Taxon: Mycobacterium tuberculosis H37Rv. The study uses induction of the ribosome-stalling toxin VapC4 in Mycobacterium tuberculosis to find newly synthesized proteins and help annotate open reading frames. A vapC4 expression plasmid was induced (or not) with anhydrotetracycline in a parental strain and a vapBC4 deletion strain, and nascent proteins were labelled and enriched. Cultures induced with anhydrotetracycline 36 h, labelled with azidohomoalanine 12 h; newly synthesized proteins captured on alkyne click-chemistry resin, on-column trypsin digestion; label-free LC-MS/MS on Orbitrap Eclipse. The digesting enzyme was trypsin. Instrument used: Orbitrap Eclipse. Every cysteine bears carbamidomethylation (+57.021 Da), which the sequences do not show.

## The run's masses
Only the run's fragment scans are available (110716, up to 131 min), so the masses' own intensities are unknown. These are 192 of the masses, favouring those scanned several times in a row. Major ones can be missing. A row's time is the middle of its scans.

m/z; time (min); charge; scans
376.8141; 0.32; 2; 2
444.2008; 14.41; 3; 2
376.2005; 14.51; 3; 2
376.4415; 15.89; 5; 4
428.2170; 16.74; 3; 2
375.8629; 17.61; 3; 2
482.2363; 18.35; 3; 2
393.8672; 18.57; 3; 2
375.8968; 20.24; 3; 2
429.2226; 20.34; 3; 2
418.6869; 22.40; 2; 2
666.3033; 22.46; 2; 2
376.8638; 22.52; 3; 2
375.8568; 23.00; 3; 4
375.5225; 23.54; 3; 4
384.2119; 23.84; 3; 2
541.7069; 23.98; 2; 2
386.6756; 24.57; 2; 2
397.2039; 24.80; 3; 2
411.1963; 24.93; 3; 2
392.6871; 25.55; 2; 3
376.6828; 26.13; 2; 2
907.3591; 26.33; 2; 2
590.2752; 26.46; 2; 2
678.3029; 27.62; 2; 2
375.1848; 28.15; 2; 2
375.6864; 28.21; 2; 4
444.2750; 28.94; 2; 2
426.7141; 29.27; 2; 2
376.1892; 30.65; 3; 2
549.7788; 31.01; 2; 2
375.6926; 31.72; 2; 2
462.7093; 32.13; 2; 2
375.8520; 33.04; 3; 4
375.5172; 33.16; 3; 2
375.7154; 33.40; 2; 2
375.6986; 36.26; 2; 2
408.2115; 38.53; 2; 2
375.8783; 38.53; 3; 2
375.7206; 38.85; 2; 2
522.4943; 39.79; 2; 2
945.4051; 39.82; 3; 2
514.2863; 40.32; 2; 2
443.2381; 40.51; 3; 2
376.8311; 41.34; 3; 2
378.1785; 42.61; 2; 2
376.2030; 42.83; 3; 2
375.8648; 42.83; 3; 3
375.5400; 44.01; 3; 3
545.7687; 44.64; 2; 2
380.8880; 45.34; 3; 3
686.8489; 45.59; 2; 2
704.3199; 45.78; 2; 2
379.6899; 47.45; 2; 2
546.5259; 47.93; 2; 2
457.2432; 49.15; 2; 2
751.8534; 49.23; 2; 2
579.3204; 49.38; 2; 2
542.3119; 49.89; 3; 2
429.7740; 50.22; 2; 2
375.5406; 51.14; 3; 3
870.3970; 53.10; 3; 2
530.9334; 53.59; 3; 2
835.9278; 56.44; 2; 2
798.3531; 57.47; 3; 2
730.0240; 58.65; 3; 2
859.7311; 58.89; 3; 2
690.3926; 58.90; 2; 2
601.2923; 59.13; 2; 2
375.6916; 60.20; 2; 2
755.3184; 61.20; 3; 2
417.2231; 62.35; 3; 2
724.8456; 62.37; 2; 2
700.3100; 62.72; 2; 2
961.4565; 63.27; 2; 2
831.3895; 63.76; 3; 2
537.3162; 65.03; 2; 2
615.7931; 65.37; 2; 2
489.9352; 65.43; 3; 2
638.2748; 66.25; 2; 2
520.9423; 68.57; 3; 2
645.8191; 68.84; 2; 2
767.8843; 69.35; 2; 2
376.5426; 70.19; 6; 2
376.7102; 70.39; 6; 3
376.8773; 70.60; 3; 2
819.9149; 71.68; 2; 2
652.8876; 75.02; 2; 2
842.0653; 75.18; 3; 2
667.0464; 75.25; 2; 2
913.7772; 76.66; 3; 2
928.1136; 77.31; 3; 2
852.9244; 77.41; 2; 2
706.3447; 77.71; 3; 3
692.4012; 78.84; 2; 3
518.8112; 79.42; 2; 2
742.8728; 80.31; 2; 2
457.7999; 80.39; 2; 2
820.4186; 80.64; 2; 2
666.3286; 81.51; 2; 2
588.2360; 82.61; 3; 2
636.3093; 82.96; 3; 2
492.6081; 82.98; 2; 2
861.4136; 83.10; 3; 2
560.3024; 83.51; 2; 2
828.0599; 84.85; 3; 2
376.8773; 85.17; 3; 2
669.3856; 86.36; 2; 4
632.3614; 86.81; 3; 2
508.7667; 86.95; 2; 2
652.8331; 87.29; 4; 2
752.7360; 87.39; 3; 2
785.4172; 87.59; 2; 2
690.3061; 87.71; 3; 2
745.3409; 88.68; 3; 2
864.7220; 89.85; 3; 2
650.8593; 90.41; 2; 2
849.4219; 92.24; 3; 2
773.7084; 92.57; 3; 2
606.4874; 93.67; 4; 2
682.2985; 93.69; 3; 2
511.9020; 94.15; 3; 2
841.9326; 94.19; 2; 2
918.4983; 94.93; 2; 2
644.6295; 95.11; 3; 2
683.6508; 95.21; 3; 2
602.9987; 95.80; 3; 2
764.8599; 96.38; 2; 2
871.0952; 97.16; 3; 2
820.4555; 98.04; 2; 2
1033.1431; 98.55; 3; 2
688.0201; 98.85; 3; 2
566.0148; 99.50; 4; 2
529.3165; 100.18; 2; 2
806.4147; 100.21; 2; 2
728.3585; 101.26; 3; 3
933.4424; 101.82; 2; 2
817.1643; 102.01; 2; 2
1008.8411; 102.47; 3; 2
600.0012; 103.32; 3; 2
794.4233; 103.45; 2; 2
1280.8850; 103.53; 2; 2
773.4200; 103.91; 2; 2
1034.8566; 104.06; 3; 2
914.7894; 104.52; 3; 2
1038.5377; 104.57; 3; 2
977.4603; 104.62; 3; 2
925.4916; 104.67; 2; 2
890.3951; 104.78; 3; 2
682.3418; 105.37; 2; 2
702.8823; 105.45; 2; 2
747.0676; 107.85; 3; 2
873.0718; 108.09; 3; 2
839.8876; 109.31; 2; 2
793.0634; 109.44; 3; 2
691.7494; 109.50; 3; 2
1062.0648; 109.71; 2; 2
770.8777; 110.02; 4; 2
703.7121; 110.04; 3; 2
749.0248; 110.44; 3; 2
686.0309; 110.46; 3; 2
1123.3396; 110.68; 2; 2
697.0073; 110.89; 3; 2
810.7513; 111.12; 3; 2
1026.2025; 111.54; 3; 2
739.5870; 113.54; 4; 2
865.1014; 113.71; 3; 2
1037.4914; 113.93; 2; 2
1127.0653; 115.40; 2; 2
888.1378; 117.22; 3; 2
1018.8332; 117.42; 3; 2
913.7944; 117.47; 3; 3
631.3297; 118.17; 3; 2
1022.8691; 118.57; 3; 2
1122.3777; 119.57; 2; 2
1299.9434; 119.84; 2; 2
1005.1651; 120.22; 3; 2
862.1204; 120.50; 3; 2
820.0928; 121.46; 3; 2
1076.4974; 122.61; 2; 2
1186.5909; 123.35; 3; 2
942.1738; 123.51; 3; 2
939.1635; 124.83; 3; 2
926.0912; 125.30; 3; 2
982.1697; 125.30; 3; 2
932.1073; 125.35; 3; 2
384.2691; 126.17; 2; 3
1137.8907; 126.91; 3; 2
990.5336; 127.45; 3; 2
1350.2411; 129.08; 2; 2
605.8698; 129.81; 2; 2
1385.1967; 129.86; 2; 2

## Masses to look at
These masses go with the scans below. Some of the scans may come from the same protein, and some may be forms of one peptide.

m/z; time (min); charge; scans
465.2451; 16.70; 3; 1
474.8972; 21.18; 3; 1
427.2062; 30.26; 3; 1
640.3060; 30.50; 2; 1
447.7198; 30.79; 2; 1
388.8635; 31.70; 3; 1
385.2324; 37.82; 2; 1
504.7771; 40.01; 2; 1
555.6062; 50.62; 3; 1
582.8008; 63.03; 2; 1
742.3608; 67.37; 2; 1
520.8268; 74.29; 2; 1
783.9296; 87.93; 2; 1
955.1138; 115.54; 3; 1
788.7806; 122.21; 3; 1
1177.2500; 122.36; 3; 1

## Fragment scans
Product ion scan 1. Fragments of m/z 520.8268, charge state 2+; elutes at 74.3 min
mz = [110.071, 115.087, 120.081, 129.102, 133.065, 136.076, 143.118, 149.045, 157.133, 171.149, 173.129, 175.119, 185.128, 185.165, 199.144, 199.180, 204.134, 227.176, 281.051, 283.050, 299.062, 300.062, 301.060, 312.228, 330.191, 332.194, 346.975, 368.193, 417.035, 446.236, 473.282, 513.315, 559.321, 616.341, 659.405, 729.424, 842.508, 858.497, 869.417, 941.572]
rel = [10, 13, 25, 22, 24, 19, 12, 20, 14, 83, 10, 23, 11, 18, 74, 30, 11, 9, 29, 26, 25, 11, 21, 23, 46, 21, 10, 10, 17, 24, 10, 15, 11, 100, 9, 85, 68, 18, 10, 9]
Putative IDs: {"VVILGLNGAGK": 0.99}
Annotated peaks: y7 = 616.34, y8 = 729.42, a2 = 171.15, b2 = 199.14, y9 = 842.51, int(IL-CO) = 199.18, y5 = 446.24, b3 = 312.23, y1-H2O = 129.10, y4 = 332.19, y2 = 204.13, y6 = 559.32, y10 = 941.57, int(IL) = 227.18

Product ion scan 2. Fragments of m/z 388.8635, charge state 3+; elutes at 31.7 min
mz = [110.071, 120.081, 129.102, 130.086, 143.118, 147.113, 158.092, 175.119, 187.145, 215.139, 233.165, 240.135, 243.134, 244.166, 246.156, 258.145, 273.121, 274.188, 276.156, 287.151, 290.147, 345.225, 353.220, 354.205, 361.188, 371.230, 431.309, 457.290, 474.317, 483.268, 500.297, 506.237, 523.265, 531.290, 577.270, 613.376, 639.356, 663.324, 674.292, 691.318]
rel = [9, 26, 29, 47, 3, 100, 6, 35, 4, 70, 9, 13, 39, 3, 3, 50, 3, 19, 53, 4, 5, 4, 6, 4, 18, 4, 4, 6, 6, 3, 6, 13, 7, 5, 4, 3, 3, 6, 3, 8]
Putative IDs: {"FRSDQGLADR": 0.99}
Annotated peaks: y1 = 175.12, imm. F = 120.08, y3 = 361.19, b4 = 506.24, b6 = 691.32, y1-NH3 = 158.09, a6 = 663.32, y2 = 290.15, y5 = 531.29, b2-NH3 = 287.15, y2-NH3 = 273.12, b6-NH3 = 674.29

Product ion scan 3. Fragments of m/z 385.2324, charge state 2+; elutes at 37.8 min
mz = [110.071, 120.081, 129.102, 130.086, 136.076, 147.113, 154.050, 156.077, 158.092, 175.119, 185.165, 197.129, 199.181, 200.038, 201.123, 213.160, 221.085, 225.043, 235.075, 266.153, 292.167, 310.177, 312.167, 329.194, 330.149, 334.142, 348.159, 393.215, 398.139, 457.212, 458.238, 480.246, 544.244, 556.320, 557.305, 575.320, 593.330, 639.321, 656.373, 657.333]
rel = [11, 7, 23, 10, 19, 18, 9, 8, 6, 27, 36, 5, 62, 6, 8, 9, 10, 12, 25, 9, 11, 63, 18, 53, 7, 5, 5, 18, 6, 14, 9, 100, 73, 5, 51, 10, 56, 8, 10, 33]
Putative IDs: {"LVVEPGR": 0.99}
Annotated peaks: y3 = 329.19, y5 = 557.31, a2 = 185.17, y1 = 175.12, y3-NH3 = 312.17, y6 = 656.37, y4 = 458.24, b2 = 213.16, y1-NH3 = 158.09

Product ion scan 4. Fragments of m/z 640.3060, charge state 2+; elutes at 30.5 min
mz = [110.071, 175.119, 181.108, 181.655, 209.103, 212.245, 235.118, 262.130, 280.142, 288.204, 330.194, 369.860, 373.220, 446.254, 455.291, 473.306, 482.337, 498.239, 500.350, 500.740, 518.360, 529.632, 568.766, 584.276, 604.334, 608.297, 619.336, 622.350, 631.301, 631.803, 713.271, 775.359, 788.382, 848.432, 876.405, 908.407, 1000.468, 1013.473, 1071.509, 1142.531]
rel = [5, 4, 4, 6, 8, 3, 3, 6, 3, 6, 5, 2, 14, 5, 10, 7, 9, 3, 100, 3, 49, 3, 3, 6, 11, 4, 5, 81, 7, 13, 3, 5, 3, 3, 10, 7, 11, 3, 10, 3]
Putative IDs: {"HAAPDAGEQDLR": 0.99}
Annotated peaks: y9 = 1000.47, y10 = 1071.51, b2 = 209.10, prec-H2O^2 = 631.30, b3-H2O = 262.13, y2 = 288.20, imm. H = 110.07, y1 = 175.12, a2 = 181.11, b3 = 280.14, y11 = 1142.53, y7 = 788.38, y9^2 = 500.74
Probable co-eluting peptide: LGPHTTADDPTR, charge 2, m/z 640.82; its peaks: y3 = 373.22, y7 = 775.36, y8 = 876.41, b9 = 908.41, y9 = 1013.47

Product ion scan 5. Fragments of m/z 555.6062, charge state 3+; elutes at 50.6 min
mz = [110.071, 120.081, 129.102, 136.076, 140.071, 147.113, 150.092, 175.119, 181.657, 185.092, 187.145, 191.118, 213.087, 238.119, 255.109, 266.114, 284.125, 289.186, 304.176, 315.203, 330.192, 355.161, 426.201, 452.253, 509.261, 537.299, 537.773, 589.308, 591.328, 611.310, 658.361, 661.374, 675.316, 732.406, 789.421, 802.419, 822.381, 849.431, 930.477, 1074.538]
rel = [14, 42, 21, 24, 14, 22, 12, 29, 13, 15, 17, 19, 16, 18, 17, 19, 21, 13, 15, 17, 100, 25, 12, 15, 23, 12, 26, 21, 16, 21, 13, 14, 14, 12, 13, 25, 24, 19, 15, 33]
Putative IDs: {"ETAAAFGSGANVHYAAK": 0.99}
Annotated peaks: imm. F = 120.08, y11 = 1074.54, y11^2 = 537.77, y7 = 802.42, b4-H2O = 355.16, imm. Y = 136.08, y10^2 = 509.26, y1 = 147.11, b3-H2O = 284.13, y5 = 589.31, y12^2 = 611.31, y1-H2O = 129.10, b2-H2O = 213.09, y9 = 930.48, y4 = 452.25, imm. H = 110.07, y3 = 289.19, b5-H2O = 426.20

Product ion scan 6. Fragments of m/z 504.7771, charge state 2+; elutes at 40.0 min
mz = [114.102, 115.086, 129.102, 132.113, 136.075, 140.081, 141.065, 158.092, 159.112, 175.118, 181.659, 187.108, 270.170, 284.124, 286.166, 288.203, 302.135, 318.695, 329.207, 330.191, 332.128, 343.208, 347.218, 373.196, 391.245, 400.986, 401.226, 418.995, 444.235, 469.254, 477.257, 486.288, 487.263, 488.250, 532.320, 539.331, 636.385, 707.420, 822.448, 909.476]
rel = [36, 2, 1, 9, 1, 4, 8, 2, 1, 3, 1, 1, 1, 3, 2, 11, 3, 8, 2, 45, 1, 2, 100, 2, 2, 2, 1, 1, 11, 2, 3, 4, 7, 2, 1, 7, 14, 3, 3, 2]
Putative IDs: {"VSDAPPVPAR": 0.99}
Annotated peaks: y6 = 636.39, y6^2 = 318.70, y5 = 539.33, y8 = 822.45, b3 = 302.14, y1 = 175.12, y7 = 707.42, b3-H2O = 284.12, y3 = 343.21, y9 = 909.48, y1-NH3 = 158.09, a2 = 159.11, y5^2 = 270.17, b2 = 187.11

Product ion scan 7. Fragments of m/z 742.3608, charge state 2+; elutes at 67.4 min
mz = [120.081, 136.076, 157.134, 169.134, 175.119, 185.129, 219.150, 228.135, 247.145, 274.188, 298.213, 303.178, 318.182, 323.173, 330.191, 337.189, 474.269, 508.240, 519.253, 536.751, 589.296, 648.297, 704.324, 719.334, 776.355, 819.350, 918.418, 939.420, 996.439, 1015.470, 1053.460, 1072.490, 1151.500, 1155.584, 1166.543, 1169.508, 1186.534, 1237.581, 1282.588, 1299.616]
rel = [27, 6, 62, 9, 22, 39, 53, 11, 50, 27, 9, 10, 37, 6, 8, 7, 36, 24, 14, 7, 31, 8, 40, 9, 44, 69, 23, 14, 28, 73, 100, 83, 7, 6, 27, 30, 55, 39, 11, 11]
Putative IDs: {"FVALGGYGAESEAGR": 0.99}
Annotated peaks: y11 = 1053.46, a2 = 219.15, b2 = 247.15, y8 = 776.36, y13 = 1237.58, b3 = 318.18, y10 = 996.44, y12 = 1166.54, imm. F = 120.08, y1 = 175.12, y9 = 939.42, y5 = 519.25, int(LGG) = 228.14, y3 = 303.18, y7 = 719.33, y6 = 648.30, imm. Y = 136.08
Probable co-eluting peptide: ALLNGPVDDDAEVR, charge 2, m/z 742.38; its peaks: b2 = 185.13, y2 = 274.19, b3 = 298.21, y4 = 474.27, y5 = 589.30, y6 = 704.32, y7 = 819.35, y8 = 918.42, y9 = 1015.47, y10 = 1072.49, y11 = 1186.53, y12 = 1299.62

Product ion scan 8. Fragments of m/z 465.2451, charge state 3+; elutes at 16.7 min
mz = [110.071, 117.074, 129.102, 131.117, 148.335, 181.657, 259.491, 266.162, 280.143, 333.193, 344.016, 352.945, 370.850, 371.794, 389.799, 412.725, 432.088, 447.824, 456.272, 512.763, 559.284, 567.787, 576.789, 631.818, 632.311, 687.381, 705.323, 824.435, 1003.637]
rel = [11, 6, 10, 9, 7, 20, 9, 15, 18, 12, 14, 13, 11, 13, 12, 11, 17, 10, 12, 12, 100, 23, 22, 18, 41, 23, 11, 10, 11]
Putative IDs: {"IQQAEHKPEGTR": 0.99}
Annotated peaks: y5 = 559.28, y11-NH3^2 = 632.31, y6 = 687.38, y10-H2O^2 = 567.79, y10^2 = 576.79, y11-H2O^2 = 631.82, y5^2 = 280.14, int(HK) = 266.16, y3 = 333.19, y9^2 = 512.76, imm. H = 110.07, y7^2 = 412.73, y7 = 824.44

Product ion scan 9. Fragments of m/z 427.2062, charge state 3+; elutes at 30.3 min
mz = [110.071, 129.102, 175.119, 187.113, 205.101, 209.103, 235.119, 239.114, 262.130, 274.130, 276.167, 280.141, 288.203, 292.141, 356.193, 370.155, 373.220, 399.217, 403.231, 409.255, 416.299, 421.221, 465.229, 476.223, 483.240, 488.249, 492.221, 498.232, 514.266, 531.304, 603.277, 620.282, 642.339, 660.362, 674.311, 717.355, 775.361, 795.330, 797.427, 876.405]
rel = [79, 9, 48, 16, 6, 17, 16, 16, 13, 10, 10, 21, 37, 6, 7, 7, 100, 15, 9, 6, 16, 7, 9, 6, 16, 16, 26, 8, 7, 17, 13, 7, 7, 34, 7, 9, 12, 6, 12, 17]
Same neutral mass as scan 4, at another charge and at about the same time. Recurring here: scan 4's b2, b3, y1 and y2.
Putative IDs: {"HAAPDAGEQDLR": 0.99}
Annotated peaks: imm. H = 110.07, y1 = 175.12, y2 = 288.20, b5 = 492.22, b3 = 280.14, b2 = 209.10, b3-H2O = 262.13, y6 = 717.36, y3 = 403.23, y4-NH3 = 514.27, b7 = 620.28
Probable co-eluting peptide: LGPHTTADDPTR, charge 3, m/z 427.55; its peaks: y2 = 276.17, y3 = 373.22, y4 = 488.25, y5 = 603.28, y6 = 674.31, y7 = 775.36, y8 = 876.41

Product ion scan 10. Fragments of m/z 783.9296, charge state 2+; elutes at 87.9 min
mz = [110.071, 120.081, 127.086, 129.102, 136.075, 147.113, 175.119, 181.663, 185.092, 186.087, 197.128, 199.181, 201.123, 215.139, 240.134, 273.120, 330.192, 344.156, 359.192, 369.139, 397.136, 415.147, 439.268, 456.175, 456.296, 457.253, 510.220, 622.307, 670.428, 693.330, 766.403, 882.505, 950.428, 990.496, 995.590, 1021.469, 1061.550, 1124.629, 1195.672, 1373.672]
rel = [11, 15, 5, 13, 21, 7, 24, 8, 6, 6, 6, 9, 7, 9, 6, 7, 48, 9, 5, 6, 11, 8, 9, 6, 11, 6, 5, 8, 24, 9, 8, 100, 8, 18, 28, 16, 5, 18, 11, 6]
Putative IDs: {"VSANAELPDTLPAIR": 0.99}
Annotated peaks: y8 = 882.51, y9 = 995.59, y6 = 670.43, y1 = 175.12, y10 = 1124.63, y4 = 456.30, y11 = 1195.67, int(SANA) = 344.16, int(TL) = 215.14, y4-NH3 = 439.27, int(SAN) = 273.12, int(TL-H2O) = 197.13, int(AN) = 186.09, b3-H2O = 240.13

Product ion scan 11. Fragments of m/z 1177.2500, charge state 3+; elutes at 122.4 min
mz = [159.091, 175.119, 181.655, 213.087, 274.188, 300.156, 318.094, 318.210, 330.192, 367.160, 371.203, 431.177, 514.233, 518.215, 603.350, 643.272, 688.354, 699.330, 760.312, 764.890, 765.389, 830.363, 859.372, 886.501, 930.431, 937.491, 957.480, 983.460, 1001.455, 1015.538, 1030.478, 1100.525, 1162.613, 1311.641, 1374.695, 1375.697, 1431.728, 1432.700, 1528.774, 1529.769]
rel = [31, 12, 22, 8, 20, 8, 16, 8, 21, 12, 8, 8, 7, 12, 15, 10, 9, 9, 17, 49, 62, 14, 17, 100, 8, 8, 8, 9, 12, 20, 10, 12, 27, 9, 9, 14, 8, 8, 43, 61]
Putative IDs: {"DSDLSNQVAAVTSLAWLTEPGPDFEPSVSLEVR": 0.99}
Annotated peaks: y8 = 886.50, y14^2+i = 765.39, y14+i = 1529.77, y14^2 = 764.89, y14 = 1528.77, imm. W = 159.09, y10 = 1162.61, y9 = 1015.54, y2 = 274.19, b8 = 859.37, b7 = 760.31, b3 = 318.09, y5 = 603.35, y12+i = 1375.70, b5 = 518.22, int(PGPD) = 367.16, b11 = 1100.53, b10 = 1001.46, y1 = 175.12, int(PGPDFE) = 643.27, y12 = 1374.70, b9 = 930.43, y13 = 1431.73, int(PD) = 213.09, b4 = 431.18, int(PGPDF) = 514.23

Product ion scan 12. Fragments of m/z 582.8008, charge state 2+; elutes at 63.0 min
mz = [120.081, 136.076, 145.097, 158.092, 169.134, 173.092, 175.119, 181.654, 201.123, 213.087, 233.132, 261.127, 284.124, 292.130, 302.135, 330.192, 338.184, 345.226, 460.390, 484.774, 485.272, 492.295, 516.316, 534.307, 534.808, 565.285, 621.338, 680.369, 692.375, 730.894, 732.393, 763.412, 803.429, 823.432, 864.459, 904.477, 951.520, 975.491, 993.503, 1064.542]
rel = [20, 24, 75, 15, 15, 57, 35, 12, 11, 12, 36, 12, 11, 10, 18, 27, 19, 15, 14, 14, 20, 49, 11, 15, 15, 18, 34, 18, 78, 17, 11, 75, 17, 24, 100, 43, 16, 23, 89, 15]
Putative IDs: {"M[+15.9949]ITATDLEVR": 0.99}
Annotated peaks: y8 = 904.48, a2 = 233.13, y1 = 175.12, y7 = 803.43, y1-NH3 = 158.09, b2 = 261.13, y6 = 732.39, y4 = 516.32
Probable co-eluting peptide: TAETAAEFGLR, charge 2, m/z 583.30; its peaks: b2 = 173.09, b3 = 302.14, y3 = 345.23, y4 = 492.30, y5 = 621.34, y6 = 692.38, y7 = 763.41, y8 = 864.46, y9 = 993.50, y10 = 1064.54

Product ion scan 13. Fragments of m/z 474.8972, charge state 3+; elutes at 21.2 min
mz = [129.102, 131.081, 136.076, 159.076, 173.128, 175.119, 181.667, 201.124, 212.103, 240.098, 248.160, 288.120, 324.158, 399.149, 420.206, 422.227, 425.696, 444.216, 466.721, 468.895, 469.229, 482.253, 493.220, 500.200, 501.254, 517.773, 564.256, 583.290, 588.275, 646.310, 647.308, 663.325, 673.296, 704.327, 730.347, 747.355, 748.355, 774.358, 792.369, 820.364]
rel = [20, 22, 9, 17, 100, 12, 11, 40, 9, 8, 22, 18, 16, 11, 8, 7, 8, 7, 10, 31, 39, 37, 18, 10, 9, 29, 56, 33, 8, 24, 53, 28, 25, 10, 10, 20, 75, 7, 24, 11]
Putative IDs: {"QLSDPYMLSPDR via the M+1 peak": 0.30, "anything else": 0.70}
Annotated peaks: y11^2 = 647.31, prec-NH3^3+i = 469.23, prec-NH3^3 = 468.90, y1 = 175.12, b6 = 704.33, imm. Y = 136.08, b4 = 444.22

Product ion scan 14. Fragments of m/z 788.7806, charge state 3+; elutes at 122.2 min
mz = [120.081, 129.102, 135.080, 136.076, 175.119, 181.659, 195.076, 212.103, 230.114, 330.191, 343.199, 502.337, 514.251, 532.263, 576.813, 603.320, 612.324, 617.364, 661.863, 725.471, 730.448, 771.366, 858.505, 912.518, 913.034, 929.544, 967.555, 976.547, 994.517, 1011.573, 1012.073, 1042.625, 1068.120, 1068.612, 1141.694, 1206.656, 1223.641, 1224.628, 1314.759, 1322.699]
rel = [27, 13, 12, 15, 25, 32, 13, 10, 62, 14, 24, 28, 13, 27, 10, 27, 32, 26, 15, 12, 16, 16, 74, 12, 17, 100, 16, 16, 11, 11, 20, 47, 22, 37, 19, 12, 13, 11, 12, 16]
Putative IDs: {"TQLAQGLTHTTAVLAAGLDTLLR": 0.99}
Annotated peaks: y9 = 929.54, y8 = 858.51, b2 = 230.11, y10 = 1042.63, y21^2+i = 1068.61, b12^2 = 612.32, y4 = 502.34, b12-H2O^2 = 603.32, y5 = 617.36, y1 = 175.12, b3 = 343.20, y21^2 = 1068.12, y20^2+i = 1012.07, y11 = 1141.69, b13 = 1322.70, y6 = 730.45, b13^2 = 661.86, b12 = 1223.64, y9-NH3 = 912.52, y20^2 = 1011.57, b2-H2O = 212.10

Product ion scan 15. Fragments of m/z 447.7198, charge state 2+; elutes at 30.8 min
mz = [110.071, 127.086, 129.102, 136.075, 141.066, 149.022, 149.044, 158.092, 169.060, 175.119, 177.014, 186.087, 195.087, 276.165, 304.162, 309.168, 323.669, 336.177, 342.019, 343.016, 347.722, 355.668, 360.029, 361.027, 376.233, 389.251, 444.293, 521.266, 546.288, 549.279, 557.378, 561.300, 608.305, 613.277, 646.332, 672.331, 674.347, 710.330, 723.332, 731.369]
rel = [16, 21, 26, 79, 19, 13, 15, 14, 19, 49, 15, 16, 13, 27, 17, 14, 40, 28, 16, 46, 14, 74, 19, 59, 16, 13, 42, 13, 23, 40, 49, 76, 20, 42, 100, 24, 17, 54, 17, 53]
Putative IDs: {"YGQLEER": 0.99}
Annotated peaks: imm. Y = 136.08, y6 = 731.37, y1 = 175.12, y4 = 546.29, y5 = 674.35, y2 = 304.16, y1-NH3 = 158.09

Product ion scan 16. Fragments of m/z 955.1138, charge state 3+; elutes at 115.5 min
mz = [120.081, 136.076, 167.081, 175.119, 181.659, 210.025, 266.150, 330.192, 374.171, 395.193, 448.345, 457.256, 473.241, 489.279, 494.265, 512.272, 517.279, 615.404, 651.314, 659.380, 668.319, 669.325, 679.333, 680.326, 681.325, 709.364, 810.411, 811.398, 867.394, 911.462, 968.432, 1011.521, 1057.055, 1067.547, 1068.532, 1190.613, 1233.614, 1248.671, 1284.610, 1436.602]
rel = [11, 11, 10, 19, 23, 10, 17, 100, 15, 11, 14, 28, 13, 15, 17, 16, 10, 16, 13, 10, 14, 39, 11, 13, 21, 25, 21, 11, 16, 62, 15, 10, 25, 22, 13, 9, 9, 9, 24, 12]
Putative IDs: {"YGLPLVAACAAAGTDYADLTGEPMFMR via the M+2 peak": 0.60, "anything else": 0.40}
Annotated peaks: y5 = 681.33, y1 = 175.12, y7 = 867.39, y8 = 968.43, imm. Y = 136.08, imm. F = 120.08

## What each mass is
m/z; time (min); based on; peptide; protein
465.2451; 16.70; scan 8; IQQAEHKPEGTR; hflX
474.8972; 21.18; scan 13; QLSDPYMLSPDR via the M+1 peak (only a guess); Rv2449c, if the peptide is right
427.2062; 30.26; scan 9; HAAPDAGEQDLR; Probable macrolide-transport ATP-binding protein ABC transporter (O53164)
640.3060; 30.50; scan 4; HAAPDAGEQDLR; Probable macrolide-transport ATP-binding protein ABC transporter (O53164)
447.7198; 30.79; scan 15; YGQLEER; Probable macrolide-transport ATP-binding protein ABC transporter (O53164)
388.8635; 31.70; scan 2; FRSDQGLADR; valS
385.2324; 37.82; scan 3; LVVEPGR; lysA
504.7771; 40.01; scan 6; VSDAPPVPAR; lysA
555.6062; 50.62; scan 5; ETAAAFGSGANVHYAAK; lysA
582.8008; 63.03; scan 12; M[+15.9949]ITATDLEVR; Probable macrolide-transport ATP-binding protein ABC transporter (O53164)
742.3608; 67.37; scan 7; FVALGGYGAESEAGR; Probable macrolide-transport ATP-binding protein ABC transporter (O53164)
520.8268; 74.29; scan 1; VVILGLNGAGK; Probable macrolide-transport ATP-binding protein ABC transporter (O53164)
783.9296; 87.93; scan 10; VSANAELPDTLPAIR; eccE3
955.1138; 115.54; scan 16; YGLPLVAACAAAGTDYADLTGEPMFMR via the M+2 peak (uncertain); Rv2449c, if the peptide is right
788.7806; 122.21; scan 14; TQLAQGLTHTTAVLAAGLDTLLR; valS
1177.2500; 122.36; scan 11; DSDLSNQVAAVTSLAWLTEPGPDFEPSVSLEVR; valS

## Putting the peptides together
- Scans 1, 4, 7, 9, 12 and 15: 5 peptides of Probable macrolide-transport ATP-binding protein ABC transporter (Rv1473, O53164). These scans cover residues 1-10, 122-143, 364-374 and 422-433 of its 542 residues.
- Scans 2, 11 and 14: 3 peptides of Valine--tRNA ligase (valS, P9WFS9). These scans cover residues 669-691, 748-757 and 769-801 of its 886 residues.
- Scans 3, 5 and 6: 3 peptides of Diaminopimelate decarboxylase (lysA, P9WIU7). These scans cover residues 56-72, 297-303 and 360-369 of its 447 residues.